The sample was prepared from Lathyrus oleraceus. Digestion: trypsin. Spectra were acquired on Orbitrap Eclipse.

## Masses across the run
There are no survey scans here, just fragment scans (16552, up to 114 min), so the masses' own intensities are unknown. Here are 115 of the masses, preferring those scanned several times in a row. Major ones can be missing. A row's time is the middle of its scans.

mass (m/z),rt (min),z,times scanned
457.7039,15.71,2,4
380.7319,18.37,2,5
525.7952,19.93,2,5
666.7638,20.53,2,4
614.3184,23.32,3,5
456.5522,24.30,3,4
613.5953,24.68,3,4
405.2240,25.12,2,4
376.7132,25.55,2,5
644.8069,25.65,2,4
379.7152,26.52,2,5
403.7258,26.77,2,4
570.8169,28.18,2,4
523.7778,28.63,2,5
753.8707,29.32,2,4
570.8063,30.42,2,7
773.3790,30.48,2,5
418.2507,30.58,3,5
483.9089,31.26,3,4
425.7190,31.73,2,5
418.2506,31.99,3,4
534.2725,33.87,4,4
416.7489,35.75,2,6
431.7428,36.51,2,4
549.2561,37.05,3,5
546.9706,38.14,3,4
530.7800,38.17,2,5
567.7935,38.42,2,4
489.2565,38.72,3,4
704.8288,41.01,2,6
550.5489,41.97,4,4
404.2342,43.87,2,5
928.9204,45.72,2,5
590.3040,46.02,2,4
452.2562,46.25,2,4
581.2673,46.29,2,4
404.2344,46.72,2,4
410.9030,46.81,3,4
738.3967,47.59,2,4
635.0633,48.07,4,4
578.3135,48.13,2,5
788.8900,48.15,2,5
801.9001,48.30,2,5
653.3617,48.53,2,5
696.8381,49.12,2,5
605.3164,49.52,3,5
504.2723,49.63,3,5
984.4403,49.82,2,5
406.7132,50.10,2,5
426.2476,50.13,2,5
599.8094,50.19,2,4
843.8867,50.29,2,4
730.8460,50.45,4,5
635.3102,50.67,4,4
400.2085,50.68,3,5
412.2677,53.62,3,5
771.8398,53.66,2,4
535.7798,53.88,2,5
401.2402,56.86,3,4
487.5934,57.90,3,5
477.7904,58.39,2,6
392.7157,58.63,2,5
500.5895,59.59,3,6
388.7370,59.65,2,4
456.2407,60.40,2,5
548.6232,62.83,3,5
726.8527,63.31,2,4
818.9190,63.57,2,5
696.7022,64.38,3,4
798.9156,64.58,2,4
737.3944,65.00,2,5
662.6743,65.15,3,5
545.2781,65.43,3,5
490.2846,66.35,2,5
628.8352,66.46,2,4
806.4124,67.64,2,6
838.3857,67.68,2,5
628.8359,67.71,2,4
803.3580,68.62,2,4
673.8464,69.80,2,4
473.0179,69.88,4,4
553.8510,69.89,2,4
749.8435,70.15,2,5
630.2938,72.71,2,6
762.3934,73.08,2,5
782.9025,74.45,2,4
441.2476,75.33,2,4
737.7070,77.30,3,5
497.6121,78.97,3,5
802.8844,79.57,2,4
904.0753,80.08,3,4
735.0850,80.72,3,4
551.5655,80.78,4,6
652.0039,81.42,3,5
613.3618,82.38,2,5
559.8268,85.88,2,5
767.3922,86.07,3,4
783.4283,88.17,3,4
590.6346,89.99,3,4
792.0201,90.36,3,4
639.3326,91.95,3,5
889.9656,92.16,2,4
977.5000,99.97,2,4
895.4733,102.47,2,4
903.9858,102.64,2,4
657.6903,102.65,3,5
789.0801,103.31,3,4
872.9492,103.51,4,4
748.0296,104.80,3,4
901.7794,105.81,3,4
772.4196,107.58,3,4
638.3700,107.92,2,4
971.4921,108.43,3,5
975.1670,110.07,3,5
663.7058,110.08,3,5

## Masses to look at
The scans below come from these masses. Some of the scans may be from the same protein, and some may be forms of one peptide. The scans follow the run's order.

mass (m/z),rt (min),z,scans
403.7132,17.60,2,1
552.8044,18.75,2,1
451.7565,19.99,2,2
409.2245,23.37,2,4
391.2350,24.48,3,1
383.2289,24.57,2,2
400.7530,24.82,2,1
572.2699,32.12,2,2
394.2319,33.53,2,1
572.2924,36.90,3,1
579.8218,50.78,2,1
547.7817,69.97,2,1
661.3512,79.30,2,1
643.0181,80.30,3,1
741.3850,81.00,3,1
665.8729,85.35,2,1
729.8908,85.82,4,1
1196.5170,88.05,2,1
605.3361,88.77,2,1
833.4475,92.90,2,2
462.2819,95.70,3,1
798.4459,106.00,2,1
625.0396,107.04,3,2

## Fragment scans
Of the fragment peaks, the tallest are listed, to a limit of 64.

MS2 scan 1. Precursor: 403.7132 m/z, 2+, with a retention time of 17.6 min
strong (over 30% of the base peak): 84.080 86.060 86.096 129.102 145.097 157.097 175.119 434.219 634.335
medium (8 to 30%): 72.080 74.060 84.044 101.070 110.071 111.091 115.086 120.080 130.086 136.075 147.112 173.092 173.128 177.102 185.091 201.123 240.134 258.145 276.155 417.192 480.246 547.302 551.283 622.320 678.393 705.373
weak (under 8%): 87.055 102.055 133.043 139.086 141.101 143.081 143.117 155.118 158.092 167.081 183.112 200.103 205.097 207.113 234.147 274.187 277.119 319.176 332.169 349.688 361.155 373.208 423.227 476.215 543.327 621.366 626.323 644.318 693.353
Likeliest peptide: TASLC(cam)VR - 99%
Annotation:
175.119,y1+
274.187,y2+
434.219,y3+
547.302,y4+
634.335,y5+
705.373,y6+
173.092,b2+
373.208,b4+
158.092,y1-NH3+
417.192,y3-NH3+
74.060,a1+
145.097,a2+
173.128,internal-SL-CO
183.112,internal-SL-H2O
201.123,internal-SL
361.155,internal-SLC(cam)
72.080,Imm-V
86.096,Imm-L/I
133.043,Imm-C(cam)

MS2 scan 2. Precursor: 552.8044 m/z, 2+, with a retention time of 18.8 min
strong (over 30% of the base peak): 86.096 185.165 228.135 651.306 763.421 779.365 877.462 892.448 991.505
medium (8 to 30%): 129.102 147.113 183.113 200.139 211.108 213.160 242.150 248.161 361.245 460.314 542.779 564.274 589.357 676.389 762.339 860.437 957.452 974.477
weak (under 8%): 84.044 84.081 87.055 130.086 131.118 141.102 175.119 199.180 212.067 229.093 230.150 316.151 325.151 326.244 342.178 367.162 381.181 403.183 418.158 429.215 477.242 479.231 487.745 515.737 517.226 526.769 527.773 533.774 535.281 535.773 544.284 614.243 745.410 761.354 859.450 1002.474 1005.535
Likeliest peptide: VLLQSSSTNR - 99%
Annotation:
175.119,y1+
477.242,y4+
564.274,y5+
651.306,y6+
779.365,y7+
892.448,y8+
1005.535,y9+
213.160,b2+
326.244,b3+
761.354,y7-H2O+
762.339,y7-NH3+
381.181,y7-H2O++
185.165,a2+
84.044,Imm-Q-NH3
86.096,Imm-L/I
87.055,Imm-N

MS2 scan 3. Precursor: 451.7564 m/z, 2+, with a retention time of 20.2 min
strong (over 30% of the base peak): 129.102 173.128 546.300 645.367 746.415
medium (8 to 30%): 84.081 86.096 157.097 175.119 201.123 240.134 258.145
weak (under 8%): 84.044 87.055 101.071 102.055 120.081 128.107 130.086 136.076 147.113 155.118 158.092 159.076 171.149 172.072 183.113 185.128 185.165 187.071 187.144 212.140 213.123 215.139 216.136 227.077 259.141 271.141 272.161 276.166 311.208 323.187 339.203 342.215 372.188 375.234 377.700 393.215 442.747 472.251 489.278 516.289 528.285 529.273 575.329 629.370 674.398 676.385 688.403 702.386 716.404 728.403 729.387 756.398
Likeliest peptide: GVTVGNVTR - 99%
Annotation:
175.119,y1+
276.166,y2+
375.234,y3+
489.278,y4+
546.300,y5+
645.367,y6+
323.187,y6++
746.415,y7+
157.097,b2+
258.145,b3+
158.092,y1-NH3+
259.141,y2-NH3+
472.251,y4-NH3+
529.273,y5-NH3+
729.387,y7-NH3+
240.134,b3-H2O+
339.203,b4-H2O+
129.102,a2+
442.747,p-H2O++
172.072,internal-GN
173.128,internal-VT-CO
183.113,internal-VT-H2O
201.123,internal-VT
271.141,internal-VGN
372.188,internal-TVGN
87.055,Imm-N

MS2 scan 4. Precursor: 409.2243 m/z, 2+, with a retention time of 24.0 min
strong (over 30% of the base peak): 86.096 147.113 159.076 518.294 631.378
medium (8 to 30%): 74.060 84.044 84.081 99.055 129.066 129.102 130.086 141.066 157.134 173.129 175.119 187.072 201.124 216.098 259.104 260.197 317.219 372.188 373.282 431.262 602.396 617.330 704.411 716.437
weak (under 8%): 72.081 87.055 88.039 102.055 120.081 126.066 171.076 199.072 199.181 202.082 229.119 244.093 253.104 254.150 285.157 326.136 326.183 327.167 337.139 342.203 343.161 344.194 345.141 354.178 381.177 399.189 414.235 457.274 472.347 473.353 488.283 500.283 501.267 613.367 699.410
Likeliest peptide: DALSNGLK - 99%
Annotation:
147.113,y1+
260.197,y2+
317.219,y3+
431.262,y4+
518.294,y5+
631.378,y6+
187.072,b2+
129.102,y1-H2O+
130.086,y1-NH3+
414.235,y4-NH3+
500.283,y5-H2O+
501.267,y5-NH3+
613.367,y6-H2O+
88.039,a1+
159.076,a2+
173.129,internal-LS-CO
201.124,internal-LS
202.082,internal-SN
259.104,internal-SNG
285.157,internal-NGL
372.188,internal-LSNG
84.081,Imm-K-NH3
86.096,Imm-L/I
87.055,Imm-N

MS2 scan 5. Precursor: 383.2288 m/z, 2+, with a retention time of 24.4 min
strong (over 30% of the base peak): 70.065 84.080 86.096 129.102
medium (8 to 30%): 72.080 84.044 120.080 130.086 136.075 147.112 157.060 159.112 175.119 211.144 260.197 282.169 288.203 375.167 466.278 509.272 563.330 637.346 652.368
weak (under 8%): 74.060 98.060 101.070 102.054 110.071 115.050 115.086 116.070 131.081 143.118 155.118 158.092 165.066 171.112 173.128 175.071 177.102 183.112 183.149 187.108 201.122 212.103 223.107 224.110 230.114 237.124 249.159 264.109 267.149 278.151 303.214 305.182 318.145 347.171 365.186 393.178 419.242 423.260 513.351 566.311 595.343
Likeliest peptide: LGATYIK - 95%
Annotation:
147.112,y1+
260.197,y2+
423.260,y3+
595.343,y5+
652.368,y6+
171.112,b2+
129.102,y1-H2O+
130.086,y1-NH3+
143.118,a2+
212.103,internal-GAT-H2O
230.114,internal-GAT
393.178,internal-GATY
74.060,Imm-T
84.080,Imm-K-NH3
86.096,Imm-L/I
136.075,Imm-Y

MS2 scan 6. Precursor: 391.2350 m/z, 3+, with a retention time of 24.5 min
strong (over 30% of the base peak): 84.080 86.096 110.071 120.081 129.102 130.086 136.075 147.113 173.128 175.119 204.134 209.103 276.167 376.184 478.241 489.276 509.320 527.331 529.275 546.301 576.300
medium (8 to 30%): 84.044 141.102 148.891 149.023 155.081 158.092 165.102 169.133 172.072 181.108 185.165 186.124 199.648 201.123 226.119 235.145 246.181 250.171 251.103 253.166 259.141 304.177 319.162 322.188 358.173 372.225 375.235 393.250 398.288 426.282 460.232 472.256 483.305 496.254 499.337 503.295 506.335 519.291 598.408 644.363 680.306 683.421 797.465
Against scan 3, the neutral mass is about 269.18 Da heavier. The peaks in common include scan 3's y1+, y2+, y3+, y4+ and y5+. Moved by the same mass: that scan's b2+ to 426.282 (b4+ here), b3+ to 527.331 (b5+ here).
Likeliest peptide: IRGVTVGNVTR - 99%
Annotation:
175.119,y1+
276.167,y2+
375.235,y3+
489.276,y4+
546.301,y5+
426.282,b4+
527.331,b5+
683.421,b7+
797.465,b8+
158.092,y1-NH3+
259.141,y2-NH3+
472.256,y4-NH3+
529.275,y5-NH3+
253.166,b2-NH3+
509.320,b5-H2O+
398.288,a4+
499.337,a5+
86.096,Imm-L/I

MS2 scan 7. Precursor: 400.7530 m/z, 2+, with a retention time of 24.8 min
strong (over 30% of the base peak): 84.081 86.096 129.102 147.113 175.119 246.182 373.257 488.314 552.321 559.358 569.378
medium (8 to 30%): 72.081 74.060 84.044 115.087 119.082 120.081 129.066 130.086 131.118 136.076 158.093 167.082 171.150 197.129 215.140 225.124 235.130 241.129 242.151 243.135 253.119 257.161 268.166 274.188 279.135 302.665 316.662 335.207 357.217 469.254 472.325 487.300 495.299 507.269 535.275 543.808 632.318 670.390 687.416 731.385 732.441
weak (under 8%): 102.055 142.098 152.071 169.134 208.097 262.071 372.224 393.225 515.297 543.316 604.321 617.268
Likeliest peptide: LQATIVR - 98%
Annotation:
175.119,y1+
274.188,y2+
559.358,y5+
687.416,y6+
242.151,b2+
158.093,y1-NH3+
257.161,y2-NH3+
670.390,y6-NH3+
335.207,y6-H2O++
225.124,b2-NH3+
72.081,Imm-V
74.060,Imm-T
84.044,Imm-Q-NH3
86.096,Imm-L/I

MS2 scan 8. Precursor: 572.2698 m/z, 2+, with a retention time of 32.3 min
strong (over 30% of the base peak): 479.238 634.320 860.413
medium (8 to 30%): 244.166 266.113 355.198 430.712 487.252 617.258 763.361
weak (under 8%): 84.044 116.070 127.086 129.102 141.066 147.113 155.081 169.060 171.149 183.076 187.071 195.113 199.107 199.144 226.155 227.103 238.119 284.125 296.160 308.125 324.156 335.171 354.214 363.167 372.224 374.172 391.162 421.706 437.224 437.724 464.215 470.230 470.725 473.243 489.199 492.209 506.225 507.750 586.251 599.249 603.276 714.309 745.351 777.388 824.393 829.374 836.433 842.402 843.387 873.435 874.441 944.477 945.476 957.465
Likeliest peptide: EGPPEFDQPK - 99%
Annotation:
147.113,y1+
244.166,y2+
372.224,y3+
487.252,y4+
634.320,y5+
763.361,y6+
860.413,y7+
430.712,y7++
957.465,y8+
479.238,y8++
507.750,y9++
187.071,b2+
284.125,b3+
129.102,y1-H2O+
226.155,y2-H2O+
354.214,y3-H2O+
355.198,y3-NH3+
470.230,y4-NH3+
745.351,y6-H2O+
842.402,y7-H2O+
843.387,y7-NH3+
421.706,y7-H2O++
470.725,y8-NH3++
169.060,b2-H2O+
266.113,b3-H2O+
363.167,b4-H2O+
492.209,b5-H2O+
127.086,internal-GP-CO
155.081,internal-GP
195.113,internal-PP
199.107,internal-PE-CO
227.103,internal-PE
324.156,internal-PPE
374.172,internal-PEF
391.162,internal-FDQ
489.199,internal-PEFD
586.251,internal-PPEFD
617.258,internal-PEFDQ
714.309,internal-PPEFDQ
84.044,Imm-E-H2O

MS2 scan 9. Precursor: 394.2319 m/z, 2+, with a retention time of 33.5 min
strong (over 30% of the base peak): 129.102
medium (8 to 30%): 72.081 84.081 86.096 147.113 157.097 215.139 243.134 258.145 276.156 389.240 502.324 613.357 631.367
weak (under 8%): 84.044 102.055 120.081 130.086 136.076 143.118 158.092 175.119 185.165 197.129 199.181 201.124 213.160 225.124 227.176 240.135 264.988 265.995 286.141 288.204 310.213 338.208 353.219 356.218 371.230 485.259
Likeliest peptide: GVELLEK - 99%
Annotation:
147.113,y1+
276.156,y2+
389.240,y3+
502.324,y4+
631.367,y5+
157.097,b2+
286.141,b3+
130.086,y1-NH3+
371.230,y3-H2O+
613.357,y5-H2O+
129.102,a2+
258.145,a3+
199.181,internal-LL-CO
215.139,internal-EL-CO
225.124,internal-EL-H2O
227.176,internal-LL
243.134,internal-EL
338.208,internal-ELL-H2O
356.218,internal-ELL
485.259,internal-ELLE
72.081,Imm-V
84.044,Imm-E-H2O
84.081,Imm-K-NH3
86.096,Imm-L/I
102.055,Imm-E

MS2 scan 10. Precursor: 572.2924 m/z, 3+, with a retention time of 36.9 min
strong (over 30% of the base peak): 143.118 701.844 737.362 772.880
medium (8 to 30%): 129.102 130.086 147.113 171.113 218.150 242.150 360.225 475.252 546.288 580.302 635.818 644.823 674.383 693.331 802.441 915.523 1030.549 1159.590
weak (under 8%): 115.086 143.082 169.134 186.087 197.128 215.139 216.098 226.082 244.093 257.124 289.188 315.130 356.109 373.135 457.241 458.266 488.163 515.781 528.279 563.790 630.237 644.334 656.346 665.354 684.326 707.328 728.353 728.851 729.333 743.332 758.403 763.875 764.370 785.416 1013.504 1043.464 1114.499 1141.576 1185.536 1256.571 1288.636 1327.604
Likeliest peptide: GLAANEEDLQKADAAAK - 99%
Annotation:
147.113,y1+
218.150,y2+
289.188,y3+
360.225,y4+
475.252,y5+
546.288,y6+
674.383,y7+
802.441,y8+
915.523,y9+
458.266,y9++
1030.549,y10+
515.781,y10++
1159.590,y11+
580.302,y11++
1288.636,y12+
644.823,y12++
701.844,y13++
737.362,y14++
772.880,y15++
171.113,b2+
242.150,b3+
129.102,y1-H2O+
130.086,y1-NH3+
457.241,y5-H2O+
528.279,y6-H2O+
785.416,y8-NH3+
1141.576,y11-H2O+
635.818,y12-H2O++
693.331,y13-NH3++
728.353,y14-H2O++
728.851,y14-NH3++
763.875,y15-H2O++
764.370,y15-NH3++
143.118,a2+
115.086,internal-AA-CO
143.082,internal-AA
186.087,internal-AN
216.098,internal-NE-CO
226.082,internal-NE-H2O
244.093,internal-NE
257.124,internal-AAN
315.130,internal-ANE
373.135,internal-NEE
488.163,internal-NEED

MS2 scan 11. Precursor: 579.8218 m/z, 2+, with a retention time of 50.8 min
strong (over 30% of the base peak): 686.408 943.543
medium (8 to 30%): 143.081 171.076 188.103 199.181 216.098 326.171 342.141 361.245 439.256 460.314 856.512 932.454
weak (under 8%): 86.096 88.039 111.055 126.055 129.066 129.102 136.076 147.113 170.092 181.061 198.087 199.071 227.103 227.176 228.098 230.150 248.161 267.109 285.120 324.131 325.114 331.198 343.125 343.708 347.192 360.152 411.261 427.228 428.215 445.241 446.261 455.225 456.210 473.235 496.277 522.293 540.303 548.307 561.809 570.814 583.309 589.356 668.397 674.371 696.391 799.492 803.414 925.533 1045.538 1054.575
Likeliest peptide: NTSGIPEVLTK - 99%
Annotation:
147.113,y1+
248.161,y2+
361.245,y3+
460.314,y4+
589.356,y5+
686.408,y6+
343.708,y6++
799.492,y7+
856.512,y8+
943.543,y9+
216.098,b2+
360.152,b4+
473.235,b5+
129.102,y1-H2O+
230.150,y2-H2O+
668.397,y6-H2O+
925.533,y9-H2O+
198.087,b2-H2O+
199.071,b2-NH3+
285.120,b3-H2O+
342.141,b4-H2O+
343.125,b4-NH3+
455.225,b5-H2O+
456.210,b5-NH3+
188.103,a2+
445.241,a5+
570.814,p-H2O++
227.103,internal-PE
326.171,internal-PEV
439.256,internal-IPEV
540.303,internal-PEVLT
86.096,Imm-L/I

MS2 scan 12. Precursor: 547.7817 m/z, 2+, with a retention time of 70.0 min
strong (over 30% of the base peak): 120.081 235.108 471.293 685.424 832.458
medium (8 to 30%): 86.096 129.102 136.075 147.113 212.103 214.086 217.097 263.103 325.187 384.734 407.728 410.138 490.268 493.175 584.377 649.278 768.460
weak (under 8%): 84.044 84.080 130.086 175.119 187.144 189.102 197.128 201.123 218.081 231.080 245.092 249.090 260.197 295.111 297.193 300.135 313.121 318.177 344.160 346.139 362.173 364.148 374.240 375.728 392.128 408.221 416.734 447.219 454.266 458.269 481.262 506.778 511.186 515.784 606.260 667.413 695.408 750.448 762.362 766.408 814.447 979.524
Likeliest peptide: N(deam)FM(ox)TLPNIK - 99%
Annotation:
147.113,y1+
260.197,y2+
374.240,y3+
471.293,y4+
584.377,y5+
685.424,y6+
832.458,y7+
416.734,y7++
979.524,y8+
490.268,y8++
263.103,b2+
410.138,b3+
511.186,b4+
129.102,y1-H2O+
130.086,y1-NH3+
454.266,y4-NH3+
667.413,y6-H2O+
768.460,y7-CH4SO+
814.447,y7-H2O+
384.734,y7-CH4SO++
407.728,y7-H2O++
408.221,y7-NH3++
458.269,y8-CH4SO++
481.262,y8-H2O++
245.092,b2-H2O+
346.139,b3-CH4SO+
392.128,b3-H2O+
493.175,b4-H2O+
606.260,b5-H2O+
235.108,a2+
515.784,p-CH4SO++
212.103,internal-PN
231.080,internal-M(ox)T-H2O
249.090,internal-M(ox)T
295.111,internal-FM(ox)
325.187,internal-LPN
362.173,internal-M(ox)TL
84.080,Imm-K-NH3
86.096,Imm-L/I
120.081,Imm-F

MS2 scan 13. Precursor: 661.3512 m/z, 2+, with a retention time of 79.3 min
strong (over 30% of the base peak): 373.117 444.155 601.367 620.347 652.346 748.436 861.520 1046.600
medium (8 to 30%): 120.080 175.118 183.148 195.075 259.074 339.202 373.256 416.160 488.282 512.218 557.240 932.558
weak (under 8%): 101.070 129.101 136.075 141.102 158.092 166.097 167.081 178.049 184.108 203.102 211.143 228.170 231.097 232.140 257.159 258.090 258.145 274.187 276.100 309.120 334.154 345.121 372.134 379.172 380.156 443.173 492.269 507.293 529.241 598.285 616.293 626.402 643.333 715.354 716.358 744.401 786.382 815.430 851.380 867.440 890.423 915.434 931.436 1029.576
Likeliest peptide: QM(ox)NALFLDVVR - 99%
Annotation:
175.118,y1+
274.187,y2+
373.256,y3+
488.282,y4+
601.367,y5+
748.436,y6+
861.520,y7+
932.558,y8+
1046.600,y9+
276.100,b2+
158.092,y1-NH3+
257.159,y2-NH3+
1029.576,y9-NH3+
258.090,b2-H2O+
259.074,b2-NH3+
372.134,b3-H2O+
373.117,b3-NH3+
443.173,b4-H2O+
444.155,b4-NH3+
557.240,b5-NH3+
931.436,b8-H2O+
101.070,a1+
652.346,p-H2O++
120.080,Imm-F

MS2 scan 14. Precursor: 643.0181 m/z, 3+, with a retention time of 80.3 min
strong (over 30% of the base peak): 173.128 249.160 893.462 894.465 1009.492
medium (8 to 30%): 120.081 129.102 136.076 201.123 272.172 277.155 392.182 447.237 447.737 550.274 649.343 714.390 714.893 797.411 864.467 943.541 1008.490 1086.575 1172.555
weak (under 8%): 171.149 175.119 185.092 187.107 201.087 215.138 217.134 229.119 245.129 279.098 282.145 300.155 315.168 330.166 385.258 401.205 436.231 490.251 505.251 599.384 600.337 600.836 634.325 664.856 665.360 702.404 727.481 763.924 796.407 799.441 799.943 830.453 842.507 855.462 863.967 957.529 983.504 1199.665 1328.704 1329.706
Likeliest peptide: SIEAVVEIEDDKTIIPR - 99%
Annotation:
175.119,y1+
272.172,y2+
385.258,y3+
599.384,y5+
727.481,y6+
842.507,y7+
957.529,y8+
1086.575,y9+
1199.665,y10+
600.337,y10++
1328.704,y11+
664.856,y11++
714.390,y12++
763.924,y13++
799.441,y14++
863.967,y15++
201.123,b2+
330.166,b3+
401.205,b4+
173.128,a2+
282.145,internal-EAV-H2O
300.155,internal-EAV
600.836,y10++ 13C
665.360,y11++ 13C
714.893,y12++ 13C
799.943,y14++ 13C
864.467,y15++ 13C
1329.706,y11+ 13C

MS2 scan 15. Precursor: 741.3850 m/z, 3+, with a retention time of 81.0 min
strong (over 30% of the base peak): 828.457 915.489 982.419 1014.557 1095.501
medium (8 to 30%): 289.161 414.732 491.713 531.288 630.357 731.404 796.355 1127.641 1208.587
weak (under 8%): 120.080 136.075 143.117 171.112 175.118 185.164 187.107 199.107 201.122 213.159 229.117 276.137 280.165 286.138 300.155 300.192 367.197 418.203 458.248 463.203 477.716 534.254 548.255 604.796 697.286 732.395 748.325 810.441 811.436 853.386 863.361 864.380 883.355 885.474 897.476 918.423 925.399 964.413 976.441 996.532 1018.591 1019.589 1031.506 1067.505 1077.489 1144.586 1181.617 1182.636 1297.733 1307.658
Likeliest peptide: M(ox)KEEYVEGILVSPTVLENR - 99%
Annotation:
175.118,y1+
289.161,y2+
418.203,y3+
531.288,y4+
630.357,y5+
731.404,y6+
828.457,y7+
414.732,y7++
915.489,y8+
458.248,y8++
1014.557,y9+
1127.641,y10+
276.137,b2+
697.286,b5+
796.355,b6+
925.399,b7+
463.203,b7++
982.419,b8+
491.713,b8++
1095.501,b9+
548.255,b9++
1208.587,b10+
604.796,b10++
1307.658,b11+
810.441,y7-H2O+
811.436,y7-NH3+
897.476,y8-H2O+
918.423,b8-CH4SO+
964.413,b8-H2O+
1031.506,b9-CH4SO+
1077.489,b9-H2O+
1144.586,b10-CH4SO+
1067.505,a9+
143.117,internal-GI-CO
171.112,internal-GI
185.164,internal-LV-CO
187.107,internal-VS
199.107,internal-PT
201.122,internal-TV
213.159,internal-LV
229.117,internal-VE
286.138,internal-VEG
300.155,internal-EGI
300.192,internal-LVS
136.075,Imm-Y

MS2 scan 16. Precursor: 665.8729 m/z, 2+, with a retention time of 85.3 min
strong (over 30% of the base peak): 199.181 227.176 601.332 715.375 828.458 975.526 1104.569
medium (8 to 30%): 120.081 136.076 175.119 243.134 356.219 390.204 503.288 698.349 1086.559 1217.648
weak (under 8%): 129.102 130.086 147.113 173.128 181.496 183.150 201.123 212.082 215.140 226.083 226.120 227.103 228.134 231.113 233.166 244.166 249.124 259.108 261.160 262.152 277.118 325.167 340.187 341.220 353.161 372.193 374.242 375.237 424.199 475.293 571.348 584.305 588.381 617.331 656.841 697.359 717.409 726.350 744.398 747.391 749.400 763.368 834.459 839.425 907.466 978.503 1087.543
Likeliest peptide: ILEFLNPEISR - 99%
Annotation:
175.119,y1+
262.152,y2+
375.237,y3+
601.332,y5+
715.375,y6+
828.458,y7+
975.526,y8+
1104.569,y9+
1217.648,y10+
227.176,b2+
356.219,b3+
503.288,b4+
584.305,y5-NH3+
697.359,y6-H2O+
698.349,y6-NH3+
1086.559,y9-H2O+
1087.543,y9-NH3+
199.181,a2+
475.293,a4+
173.128,internal-IS-CO
201.123,internal-IS
215.140,internal-LE-CO
227.103,internal-PE
228.134,internal-LN
233.166,internal-FL-CO
243.134,internal-LE
249.124,internal-EF-CO
259.108,internal-EF-H2O
261.160,internal-FL
277.118,internal-EF
340.187,internal-PEI
372.193,internal-LEF-H2O
390.204,internal-LEF
120.081,Imm-F

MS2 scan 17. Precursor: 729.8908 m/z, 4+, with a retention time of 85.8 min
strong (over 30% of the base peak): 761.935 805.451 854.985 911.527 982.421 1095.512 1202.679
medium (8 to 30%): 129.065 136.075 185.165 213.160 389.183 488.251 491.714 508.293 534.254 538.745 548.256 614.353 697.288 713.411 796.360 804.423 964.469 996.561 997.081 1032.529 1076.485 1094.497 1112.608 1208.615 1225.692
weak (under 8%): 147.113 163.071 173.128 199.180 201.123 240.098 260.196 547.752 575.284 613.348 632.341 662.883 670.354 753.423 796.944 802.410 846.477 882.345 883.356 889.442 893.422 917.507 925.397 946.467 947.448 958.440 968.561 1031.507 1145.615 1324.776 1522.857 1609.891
Against scan 15, this peptide measures about 694.40 Da heavier. The peaks in common include scan 15's b5+, b6+, b7+, b8+, b8++, b9+ and b9++. Moved by the same mass, divided by the ion's charge: that scan's y3+ to 1112.608 (y9+ here), y4+ to 1225.692 (y10+ here), y5+ to 1324.776 (y11+ here), y7+ to 1522.857 (y13+ here), y7++ to 761.935 (y13++ here).
Likeliest peptide: M(ox)KEEYVEGILVSPTVLENRVPEQLK - 99%
Annotation:
147.113,y1+
260.196,y2+
614.353,y5+
1112.608,y9+
1225.692,y10+
613.348,y10++
1324.776,y11+
662.883,y11++
1522.857,y13+
761.935,y13++
508.293,y13+++
1609.891,y14+
805.451,y14++
854.985,y15++
911.527,y16++
697.288,b5+
796.360,b6+
925.397,b7+
982.421,b8+
491.714,b8++
1095.512,b9+
548.256,b9++
753.423,y13-NH3++
796.944,y14-NH3++
846.477,y15-NH3++
1031.507,b9-CH4SO+
173.128,internal-TV-CO
185.165,internal-LV-CO
201.123,internal-TV
213.160,internal-LV
136.075,Imm-Y

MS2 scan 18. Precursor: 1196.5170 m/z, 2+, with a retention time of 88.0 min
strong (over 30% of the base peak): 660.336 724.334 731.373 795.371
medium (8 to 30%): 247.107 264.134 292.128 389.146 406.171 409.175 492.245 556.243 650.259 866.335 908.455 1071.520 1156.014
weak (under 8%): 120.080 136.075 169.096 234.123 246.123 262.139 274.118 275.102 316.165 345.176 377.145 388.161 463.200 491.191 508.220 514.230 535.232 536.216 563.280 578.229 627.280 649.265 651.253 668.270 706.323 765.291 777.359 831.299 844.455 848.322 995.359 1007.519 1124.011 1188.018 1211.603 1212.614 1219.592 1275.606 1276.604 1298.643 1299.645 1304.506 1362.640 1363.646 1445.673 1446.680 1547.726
Likeliest peptide: QYNFDNTM(ox)SGFYIAPAFM(ox)DK - 99%
Annotation:
262.139,y2+
409.175,y3+
556.243,y4+
627.280,y5+
724.334,y6+
795.371,y7+
908.455,y8+
1071.520,y9+
1275.606,y11+
1362.640,y12+
292.128,b2+
406.171,b3+
668.270,b5+
345.176,y3-CH4SO+
492.245,y4-CH4SO+
563.280,y5-CH4SO+
660.336,y6-CH4SO+
706.323,y6-H2O+
731.373,y7-CH4SO+
777.359,y7-H2O+
844.455,y8-CH4SO+
1007.519,y9-CH4SO+
1211.603,y11-CH4SO+
1298.643,y12-CH4SO+
1445.673,y13-CH4SO+
274.118,b2-H2O+
275.102,b2-NH3+
388.161,b3-H2O+
389.146,b3-NH3+
535.232,b4-H2O+
536.216,b4-NH3+
650.259,b5-H2O+
765.291,b6-NH3+
866.335,b7-NH3+
264.134,a2+
169.096,internal-AP
316.165,internal-PAF
377.145,internal-NFD
463.200,internal-PAFM(ox)
491.191,internal-NFDN
578.229,internal-PAFM(ox)D
120.080,Imm-F
136.075,Imm-Y
1212.614,y11-CH4SO+ 13C
1276.604,y11+ 13C
1299.645,y12-CH4SO+ 13C
1363.646,y12+ 13C
1446.680,y13-CH4SO+ 13C

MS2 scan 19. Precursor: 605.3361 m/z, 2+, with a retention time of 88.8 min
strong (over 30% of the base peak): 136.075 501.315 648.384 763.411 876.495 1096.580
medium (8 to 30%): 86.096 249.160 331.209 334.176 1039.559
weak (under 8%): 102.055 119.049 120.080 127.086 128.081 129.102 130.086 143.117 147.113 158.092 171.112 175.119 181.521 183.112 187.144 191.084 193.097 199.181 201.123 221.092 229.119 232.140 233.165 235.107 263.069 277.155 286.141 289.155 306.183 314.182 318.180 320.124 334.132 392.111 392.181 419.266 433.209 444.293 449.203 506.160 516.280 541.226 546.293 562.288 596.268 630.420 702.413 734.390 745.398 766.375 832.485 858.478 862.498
Likeliest peptide: IGYLDFGIVGR - 99%
Annotation:
175.119,y1+
232.140,y2+
331.209,y3+
444.293,y4+
501.315,y5+
648.384,y6+
763.411,y7+
876.495,y8+
1039.559,y9+
1096.580,y10+
171.112,b2+
334.176,b3+
562.288,b5+
766.375,b7+
158.092,y1-NH3+
314.182,y3-NH3+
745.398,y7-H2O+
858.478,y8-H2O+
143.117,a2+
306.183,a3+
193.097,internal-GY-CO
201.123,internal-LD-CO
221.092,internal-GY
229.119,internal-LD
249.160,internal-YL-CO
277.155,internal-YL
318.180,internal-FGI
320.124,internal-DFG
392.181,internal-YLD
433.209,internal-LDFG
449.203,internal-GYLD
86.096,Imm-L/I
120.080,Imm-F
136.075,Imm-Y

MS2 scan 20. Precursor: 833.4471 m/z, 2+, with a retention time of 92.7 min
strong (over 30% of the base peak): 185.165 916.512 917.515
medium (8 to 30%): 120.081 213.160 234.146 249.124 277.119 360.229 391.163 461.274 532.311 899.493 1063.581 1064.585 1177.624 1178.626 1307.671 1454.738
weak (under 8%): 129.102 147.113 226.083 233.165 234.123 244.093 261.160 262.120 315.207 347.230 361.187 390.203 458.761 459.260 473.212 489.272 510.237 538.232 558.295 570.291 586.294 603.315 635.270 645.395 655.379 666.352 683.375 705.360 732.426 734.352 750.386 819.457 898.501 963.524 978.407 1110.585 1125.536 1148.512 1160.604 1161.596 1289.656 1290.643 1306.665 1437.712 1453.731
Likeliest peptide: VIFENFPSSLANLSK - 99%
Annotation:
147.113,y1+
234.146,y2+
347.230,y3+
461.274,y4+
532.311,y5+
645.395,y6+
732.426,y7+
819.457,y8+
916.512,y9+
458.761,y9++
1063.581,y10+
1177.624,y11+
1306.665,y12+
1453.731,y13+
213.160,b2+
360.229,b3+
489.272,b4+
603.315,b5+
750.386,b6+
129.102,y1-H2O+
898.501,y9-H2O+
899.493,y9-NH3+
1160.604,y11-NH3+
586.294,b5-NH3+
185.165,a2+
226.083,internal-EN-H2O
233.165,internal-IF-CO
234.123,internal-NF-CO
244.093,internal-EN
249.124,internal-FE-CO
261.160,internal-IF
262.120,internal-NF
277.119,internal-FE
390.203,internal-IFE
391.163,internal-FEN
538.232,internal-FENF
570.291,internal-PSSLAN
120.081,Imm-F
459.260,y9++ 13C
917.515,y9+ 13C

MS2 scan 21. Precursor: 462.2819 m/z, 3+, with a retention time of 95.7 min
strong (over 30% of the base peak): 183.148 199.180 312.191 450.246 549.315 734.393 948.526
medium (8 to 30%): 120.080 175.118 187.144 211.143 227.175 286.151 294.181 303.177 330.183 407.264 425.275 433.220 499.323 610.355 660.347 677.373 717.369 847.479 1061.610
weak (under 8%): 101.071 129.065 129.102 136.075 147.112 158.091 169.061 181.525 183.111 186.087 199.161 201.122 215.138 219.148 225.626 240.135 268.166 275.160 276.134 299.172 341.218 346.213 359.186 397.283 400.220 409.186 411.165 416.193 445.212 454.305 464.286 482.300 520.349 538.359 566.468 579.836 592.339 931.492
Likeliest peptide: LLPITLGQVFQR - 99%
Annotation:
175.118,y1+
303.177,y2+
450.246,y3+
225.626,y3++
549.315,y4+
275.160,y4++
677.373,y5+
734.393,y6+
847.479,y7+
948.526,y8+
1061.610,y9+
579.836,y10++
227.175,b2+
538.359,b5+
158.091,y1-NH3+
286.151,y2-NH3+
433.220,y3-NH3+
660.347,y5-NH3+
717.369,y6-NH3+
359.186,y6-NH3++
931.492,y8-NH3+
520.349,b5-H2O+
199.180,a2+
183.148,internal-LP-CO
186.087,internal-GQ
187.144,internal-IT-CO
211.143,internal-LP
215.138,internal-IT
276.134,internal-FQ
294.181,internal-PIT-H2O
299.172,internal-LGQ
312.191,internal-PIT
400.220,internal-TLGQ
425.275,internal-LPIT
482.300,internal-PITLG
610.355,internal-PITLGQ
101.071,Imm-Q
120.080,Imm-F

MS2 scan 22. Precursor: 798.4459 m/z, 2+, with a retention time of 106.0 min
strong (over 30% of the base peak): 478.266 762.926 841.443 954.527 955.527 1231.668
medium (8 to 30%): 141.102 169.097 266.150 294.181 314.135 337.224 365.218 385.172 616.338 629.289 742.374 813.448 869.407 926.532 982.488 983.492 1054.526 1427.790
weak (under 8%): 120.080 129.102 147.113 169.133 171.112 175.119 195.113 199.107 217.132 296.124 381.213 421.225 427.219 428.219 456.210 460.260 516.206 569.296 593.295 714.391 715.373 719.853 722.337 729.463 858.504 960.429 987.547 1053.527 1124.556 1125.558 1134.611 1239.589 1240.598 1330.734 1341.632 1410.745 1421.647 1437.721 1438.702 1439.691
Likeliest peptide: APPVPFEEIQSILR - 99%
Annotation:
175.119,y1+
729.463,y6+
858.504,y7+
987.547,y8+
1134.611,y9+
1231.668,y10+
616.338,y10++
1330.734,y11+
1427.790,y12+
714.391,y12++
762.926,y13++
169.097,b2+
266.150,b3+
365.218,b4+
141.102,a2+
337.224,a4+
120.080,Imm-F
Probably mixed in: RDEDLLVLPTDAALFEDPSFK [z=3] - y1+ 147.113, y2+ 294.181, y3+ 381.213, y4+ 478.266, b4+ 516.206, y5+ 593.295, b5+ 629.289, y6+ 722.337, b6+ 742.374, b7+ 841.443, y7+ 869.407, b8+ 954.527, y8+ 982.488, y9+ 1053.527, y10+ 1124.556, y11+ 1239.589

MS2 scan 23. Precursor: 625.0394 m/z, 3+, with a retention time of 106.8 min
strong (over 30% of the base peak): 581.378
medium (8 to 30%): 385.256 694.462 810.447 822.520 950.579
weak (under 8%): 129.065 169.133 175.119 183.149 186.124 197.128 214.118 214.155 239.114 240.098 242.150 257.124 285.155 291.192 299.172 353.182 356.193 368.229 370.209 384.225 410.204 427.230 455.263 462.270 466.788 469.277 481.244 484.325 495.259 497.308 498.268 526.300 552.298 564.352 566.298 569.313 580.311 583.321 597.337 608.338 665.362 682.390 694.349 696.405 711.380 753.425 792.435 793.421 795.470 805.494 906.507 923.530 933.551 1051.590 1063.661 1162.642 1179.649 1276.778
Likeliest peptide: GALGQAVNVLQQLPVPLR - 99%
Annotation:
175.119,y1+
385.256,y3+
484.325,y4+
581.378,y5+
291.192,y5++
694.462,y6+
822.520,y7+
950.579,y8+
1063.661,y9+
1276.778,y11+
129.065,b2+
242.150,b3+
299.172,b4+
427.230,b5+
498.268,b6+
597.337,b7+
711.380,b8+
810.447,b9+
923.530,b10+
1051.590,b11+
1179.649,b12+
368.229,y3-NH3+
564.352,y5-NH3+
805.494,y7-NH3+
933.551,y8-NH3+
410.204,b5-NH3+
481.244,b6-NH3+
580.311,b7-NH3+
694.349,b8-NH3+
792.435,b9-H2O+
793.421,b9-NH3+
906.507,b10-NH3+
214.155,a3+
169.133,internal-PV-CO
186.124,internal-VN-CO
197.128,internal-PV
214.118,internal-VN
257.124,internal-QQ
285.155,internal-AVN
356.193,internal-GQAV
370.209,internal-LQQ
384.225,internal-AVNV
455.263,internal-NVLQ
469.277,internal-VLQQ

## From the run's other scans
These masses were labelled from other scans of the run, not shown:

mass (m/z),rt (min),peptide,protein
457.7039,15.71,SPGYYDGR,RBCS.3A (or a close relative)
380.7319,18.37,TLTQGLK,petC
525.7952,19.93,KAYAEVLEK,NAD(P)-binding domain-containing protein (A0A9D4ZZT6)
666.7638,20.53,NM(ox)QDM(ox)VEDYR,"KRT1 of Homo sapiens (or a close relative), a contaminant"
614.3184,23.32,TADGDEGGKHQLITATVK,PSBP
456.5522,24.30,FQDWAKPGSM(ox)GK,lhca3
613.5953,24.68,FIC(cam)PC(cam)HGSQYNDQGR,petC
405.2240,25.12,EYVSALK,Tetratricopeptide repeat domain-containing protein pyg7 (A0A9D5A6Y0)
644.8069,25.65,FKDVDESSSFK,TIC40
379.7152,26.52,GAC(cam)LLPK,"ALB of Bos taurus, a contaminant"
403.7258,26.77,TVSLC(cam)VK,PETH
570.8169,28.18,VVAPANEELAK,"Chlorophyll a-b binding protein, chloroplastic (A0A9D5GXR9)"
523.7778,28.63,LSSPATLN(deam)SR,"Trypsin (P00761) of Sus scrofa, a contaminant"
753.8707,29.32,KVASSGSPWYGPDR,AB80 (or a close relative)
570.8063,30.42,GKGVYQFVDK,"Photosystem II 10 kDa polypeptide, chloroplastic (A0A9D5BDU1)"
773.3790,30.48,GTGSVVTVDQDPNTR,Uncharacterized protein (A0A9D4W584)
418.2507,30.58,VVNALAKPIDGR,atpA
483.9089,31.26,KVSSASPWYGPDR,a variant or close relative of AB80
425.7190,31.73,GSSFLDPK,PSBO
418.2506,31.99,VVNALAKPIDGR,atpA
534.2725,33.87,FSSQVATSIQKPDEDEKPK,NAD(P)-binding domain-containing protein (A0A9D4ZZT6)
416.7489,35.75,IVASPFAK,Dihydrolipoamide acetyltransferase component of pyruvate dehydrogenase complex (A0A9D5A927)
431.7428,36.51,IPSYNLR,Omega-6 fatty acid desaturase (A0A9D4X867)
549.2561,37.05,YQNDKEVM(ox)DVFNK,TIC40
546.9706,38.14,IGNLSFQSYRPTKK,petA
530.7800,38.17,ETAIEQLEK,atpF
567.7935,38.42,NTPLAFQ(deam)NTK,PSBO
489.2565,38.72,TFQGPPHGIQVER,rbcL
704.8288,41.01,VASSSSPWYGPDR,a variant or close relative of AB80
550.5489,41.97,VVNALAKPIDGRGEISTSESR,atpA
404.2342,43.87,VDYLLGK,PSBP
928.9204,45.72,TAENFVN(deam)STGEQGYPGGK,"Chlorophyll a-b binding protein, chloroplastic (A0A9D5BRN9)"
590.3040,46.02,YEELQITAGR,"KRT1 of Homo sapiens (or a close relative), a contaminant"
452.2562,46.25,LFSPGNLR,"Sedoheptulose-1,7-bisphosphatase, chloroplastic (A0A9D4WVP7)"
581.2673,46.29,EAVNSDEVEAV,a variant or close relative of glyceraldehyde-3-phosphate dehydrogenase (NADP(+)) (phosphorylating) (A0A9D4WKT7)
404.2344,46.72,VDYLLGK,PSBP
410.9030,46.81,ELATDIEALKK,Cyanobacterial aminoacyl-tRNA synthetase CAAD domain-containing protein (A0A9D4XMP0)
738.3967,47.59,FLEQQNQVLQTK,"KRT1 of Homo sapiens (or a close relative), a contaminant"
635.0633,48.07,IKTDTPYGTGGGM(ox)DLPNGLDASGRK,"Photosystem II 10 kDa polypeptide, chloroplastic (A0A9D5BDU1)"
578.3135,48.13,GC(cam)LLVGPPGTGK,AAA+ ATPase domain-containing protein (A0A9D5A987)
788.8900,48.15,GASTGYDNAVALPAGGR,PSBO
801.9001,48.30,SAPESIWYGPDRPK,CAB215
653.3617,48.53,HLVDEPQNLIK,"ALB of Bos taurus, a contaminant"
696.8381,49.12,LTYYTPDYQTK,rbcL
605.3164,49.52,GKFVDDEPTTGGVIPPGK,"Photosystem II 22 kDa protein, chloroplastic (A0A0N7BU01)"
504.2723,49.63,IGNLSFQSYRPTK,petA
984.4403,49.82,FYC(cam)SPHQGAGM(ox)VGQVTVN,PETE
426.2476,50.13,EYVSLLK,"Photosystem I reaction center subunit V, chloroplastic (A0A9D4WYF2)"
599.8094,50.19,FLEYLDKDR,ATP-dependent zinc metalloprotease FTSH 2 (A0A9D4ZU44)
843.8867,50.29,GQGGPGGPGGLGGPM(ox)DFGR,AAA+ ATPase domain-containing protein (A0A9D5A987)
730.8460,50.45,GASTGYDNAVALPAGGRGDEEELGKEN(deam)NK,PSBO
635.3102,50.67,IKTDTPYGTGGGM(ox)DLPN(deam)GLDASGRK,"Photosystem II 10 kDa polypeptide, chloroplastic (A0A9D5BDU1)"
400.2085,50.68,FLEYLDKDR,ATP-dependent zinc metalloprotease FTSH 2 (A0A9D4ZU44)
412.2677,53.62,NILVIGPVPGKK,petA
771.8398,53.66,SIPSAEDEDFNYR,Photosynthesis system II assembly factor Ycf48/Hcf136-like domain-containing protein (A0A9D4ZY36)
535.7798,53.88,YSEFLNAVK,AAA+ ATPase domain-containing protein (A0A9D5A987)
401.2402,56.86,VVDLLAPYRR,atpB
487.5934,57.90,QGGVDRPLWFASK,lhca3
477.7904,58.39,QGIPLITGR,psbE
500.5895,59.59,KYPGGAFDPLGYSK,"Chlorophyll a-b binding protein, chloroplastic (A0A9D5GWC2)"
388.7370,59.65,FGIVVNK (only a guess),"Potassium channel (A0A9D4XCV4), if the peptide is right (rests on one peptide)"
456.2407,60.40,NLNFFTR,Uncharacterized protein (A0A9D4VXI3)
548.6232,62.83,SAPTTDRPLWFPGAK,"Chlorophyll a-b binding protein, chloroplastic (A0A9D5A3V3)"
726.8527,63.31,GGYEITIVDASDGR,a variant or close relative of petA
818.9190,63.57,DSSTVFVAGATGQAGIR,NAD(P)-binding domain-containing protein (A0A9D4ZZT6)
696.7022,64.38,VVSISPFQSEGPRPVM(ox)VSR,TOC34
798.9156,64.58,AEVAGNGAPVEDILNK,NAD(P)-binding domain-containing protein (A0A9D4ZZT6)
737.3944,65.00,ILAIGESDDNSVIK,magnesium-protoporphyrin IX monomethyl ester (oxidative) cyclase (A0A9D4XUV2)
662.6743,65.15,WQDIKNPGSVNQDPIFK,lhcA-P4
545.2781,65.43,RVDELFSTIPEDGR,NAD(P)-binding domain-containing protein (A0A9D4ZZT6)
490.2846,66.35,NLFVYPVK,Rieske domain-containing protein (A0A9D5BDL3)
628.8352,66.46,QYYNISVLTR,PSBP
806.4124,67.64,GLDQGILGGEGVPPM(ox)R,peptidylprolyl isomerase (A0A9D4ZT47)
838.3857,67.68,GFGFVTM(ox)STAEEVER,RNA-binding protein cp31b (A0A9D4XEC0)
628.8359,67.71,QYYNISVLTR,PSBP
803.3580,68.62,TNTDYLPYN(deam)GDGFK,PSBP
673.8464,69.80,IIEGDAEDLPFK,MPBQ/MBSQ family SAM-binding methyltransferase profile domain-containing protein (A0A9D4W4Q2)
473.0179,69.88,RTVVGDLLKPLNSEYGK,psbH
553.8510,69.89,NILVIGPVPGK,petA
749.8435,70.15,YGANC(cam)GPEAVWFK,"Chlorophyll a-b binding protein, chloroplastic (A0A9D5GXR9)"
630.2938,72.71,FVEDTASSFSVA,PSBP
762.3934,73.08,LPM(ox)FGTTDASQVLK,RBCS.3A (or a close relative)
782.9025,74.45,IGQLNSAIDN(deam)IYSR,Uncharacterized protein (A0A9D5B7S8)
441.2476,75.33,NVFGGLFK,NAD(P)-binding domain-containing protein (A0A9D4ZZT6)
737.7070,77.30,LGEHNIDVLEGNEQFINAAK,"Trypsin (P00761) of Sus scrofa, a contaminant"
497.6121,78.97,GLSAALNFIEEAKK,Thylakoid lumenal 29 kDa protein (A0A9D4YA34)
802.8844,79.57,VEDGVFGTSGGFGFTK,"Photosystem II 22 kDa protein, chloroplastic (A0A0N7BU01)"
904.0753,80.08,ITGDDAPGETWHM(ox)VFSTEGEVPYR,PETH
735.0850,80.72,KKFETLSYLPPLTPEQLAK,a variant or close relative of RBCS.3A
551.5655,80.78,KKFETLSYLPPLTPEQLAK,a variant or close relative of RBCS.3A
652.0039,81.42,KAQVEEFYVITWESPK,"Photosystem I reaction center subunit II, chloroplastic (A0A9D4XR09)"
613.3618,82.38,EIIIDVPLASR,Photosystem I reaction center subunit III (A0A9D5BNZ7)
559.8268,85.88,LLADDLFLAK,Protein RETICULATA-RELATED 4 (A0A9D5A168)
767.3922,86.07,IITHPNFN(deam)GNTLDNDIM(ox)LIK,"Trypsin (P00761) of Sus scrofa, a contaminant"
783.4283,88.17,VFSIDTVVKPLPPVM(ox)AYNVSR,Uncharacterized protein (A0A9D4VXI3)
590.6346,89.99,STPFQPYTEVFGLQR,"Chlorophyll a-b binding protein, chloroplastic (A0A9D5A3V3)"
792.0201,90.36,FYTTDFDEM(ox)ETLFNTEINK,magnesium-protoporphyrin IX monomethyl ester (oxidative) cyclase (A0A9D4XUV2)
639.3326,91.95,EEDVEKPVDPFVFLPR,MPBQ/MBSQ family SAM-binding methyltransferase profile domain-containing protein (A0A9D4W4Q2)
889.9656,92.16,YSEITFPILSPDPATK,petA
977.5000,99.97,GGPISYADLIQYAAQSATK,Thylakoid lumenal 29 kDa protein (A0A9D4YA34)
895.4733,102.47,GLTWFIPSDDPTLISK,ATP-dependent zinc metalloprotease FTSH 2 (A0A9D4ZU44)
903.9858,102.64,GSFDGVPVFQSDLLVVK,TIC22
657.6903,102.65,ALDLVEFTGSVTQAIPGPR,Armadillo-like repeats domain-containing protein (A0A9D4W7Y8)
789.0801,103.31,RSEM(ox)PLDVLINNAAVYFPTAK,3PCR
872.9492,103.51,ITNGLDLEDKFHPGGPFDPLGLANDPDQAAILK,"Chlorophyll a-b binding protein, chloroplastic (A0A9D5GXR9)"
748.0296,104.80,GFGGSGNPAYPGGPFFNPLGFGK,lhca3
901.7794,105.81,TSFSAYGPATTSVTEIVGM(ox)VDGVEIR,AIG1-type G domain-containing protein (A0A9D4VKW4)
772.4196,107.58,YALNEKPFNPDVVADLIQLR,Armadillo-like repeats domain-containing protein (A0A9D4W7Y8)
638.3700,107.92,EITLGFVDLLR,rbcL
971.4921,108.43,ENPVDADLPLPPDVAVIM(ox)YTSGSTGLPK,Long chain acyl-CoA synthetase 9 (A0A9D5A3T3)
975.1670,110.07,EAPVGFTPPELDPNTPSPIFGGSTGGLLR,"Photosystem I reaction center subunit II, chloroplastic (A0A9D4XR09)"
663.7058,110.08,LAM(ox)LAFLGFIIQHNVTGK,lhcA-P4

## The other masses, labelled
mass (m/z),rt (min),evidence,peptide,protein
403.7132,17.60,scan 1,TASLC(cam)VR,"Ferredoxin--NADP reductase, root isozyme, chloroplastic (Q41014)"
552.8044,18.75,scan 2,VLLQSSSTNR,Translocation and assembly module TamB C-terminal domain-containing protein (A0A9D4W2I9)
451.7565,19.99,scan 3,GVTVGNVTR,Protein TRIGALACTOSYLDIACYLGLYCEROL 2 (A0A9D5B2Y1)
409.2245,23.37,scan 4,DALSNGLK,Plastid-lipid-associated protein 13 (A0A9D4W5Y0)
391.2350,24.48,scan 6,IRGVTVGNVTR,Protein TRIGALACTOSYLDIACYLGLYCEROL 2 (A0A9D5B2Y1)
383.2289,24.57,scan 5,LGATYIK,ABC1 atypical kinase-like domain-containing protein (A0A9D4YD93)
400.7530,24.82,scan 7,LQATIVR,Translocation and assembly module TamB C-terminal domain-containing protein (A0A9D4W2I9)
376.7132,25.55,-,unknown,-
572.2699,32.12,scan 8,EGPPEFDQPK,"Ribulose bisphosphate carboxylase/oxygenase activase, chloroplastic (A0A9D5AH20)"
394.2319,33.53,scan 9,GVELLEK,Uncharacterized protein (A0A9D4VIB0)
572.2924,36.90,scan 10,GLAANEEDLQKADAAAK,Plastid-lipid-associated protein 6 (A0A9D5A532)
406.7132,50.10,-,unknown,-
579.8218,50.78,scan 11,NTSGIPEVLTK,Plastid-lipid-associated protein 13 (A0A9D4W5Y0)
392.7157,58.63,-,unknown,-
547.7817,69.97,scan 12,N(deam)FM(ox)TLPNIK,"Ribulose bisphosphate carboxylase/oxygenase activase, chloroplastic (A0A9D5AH20)"
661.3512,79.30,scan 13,QM(ox)NALFLDVVR,ABC1 atypical kinase-like domain-containing protein (A0A9D4YD93)
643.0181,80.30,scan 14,SIEAVVEIEDDKTIIPR,Protein TRIGALACTOSYLDIACYLGLYCEROL 2 (A0A9D5B2Y1)
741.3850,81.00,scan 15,M(ox)KEEYVEGILVSPTVLENR,Plastid-lipid-associated protein 13 (A0A9D4W5Y0)
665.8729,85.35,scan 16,ILEFLNPEISR,ABC1 atypical kinase-like domain-containing protein (A0A9D4YD93)
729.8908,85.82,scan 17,M(ox)KEEYVEGILVSPTVLENRVPEQLK,Plastid-lipid-associated protein 13 (A0A9D4W5Y0)
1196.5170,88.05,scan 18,QYNFDNTM(ox)SGFYIAPAFM(ox)DK,"Ribulose bisphosphate carboxylase/oxygenase activase, chloroplastic (A0A9D5AH20)"
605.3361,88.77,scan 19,IGYLDFGIVGR,ABC1 atypical kinase-like domain-containing protein (A0A9D4YD93)
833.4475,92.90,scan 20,VIFENFPSSLANLSK,Plastid-lipid-associated protein 13 (A0A9D4W5Y0)
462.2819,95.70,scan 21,LLPITLGQVFQR,Plastid-lipid-associated protein 6 (A0A9D5A532)
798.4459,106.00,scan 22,APPVPFEEIQSILR,ABC1 atypical kinase-like domain-containing protein (A0A9D4YD93)
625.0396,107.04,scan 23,GALGQAVNVLQQLPVPLR,Plastid-lipid-associated protein 13 (A0A9D4W5Y0)

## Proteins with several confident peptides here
- Scans 2 and 7: 2 peptides of Translocation and assembly module TamB C-terminal domain-containing protein (KIW84_060839, A0A9D4W2I9). These scans cover residues 2129-2135 and 2158-2167 of its 2178 residues.
- Scans 3, 6 and 14: 3 peptides of Protein TRIGALACTOSYLDIACYLGLYCEROL 2 (KIW84_020685, A0A9D5B2Y1). These scans cover residues 150-160 and 167-183 of its 387 residues.
- Scans 4, 11, 15, 17, 20 and 23: 6 peptides of Plastid-lipid-associated protein 13 (KIW84_062793, A0A9D4W5Y0). These scans cover residues 143-157, 197-247 and 272-282 of its 299 residues.
- Scans 5, 13, 16, 19 and 22: 5 peptides of ABC1 atypical kinase-like domain-containing protein (KIW84_021987, A0A9D4YD93). These scans cover residues 136-142, 169-182, 247-257, 376-386 and 472-482 of its 537 residues.
- Scans 8, 12 and 18: 3 peptides of Ribulose bisphosphate carboxylase/oxygenase activase, chloroplastic (KIW84_053606, A0A9D5AH20). These scans cover residues 213-232, 240-248 and 470-479 of its 527 residues.
- Scans 10 and 21: 2 peptides of Plastid-lipid-associated protein 6 (KIW84_063637, A0A9D5A532). These scans cover residues 89-105 and 152-163 of its 272 residues.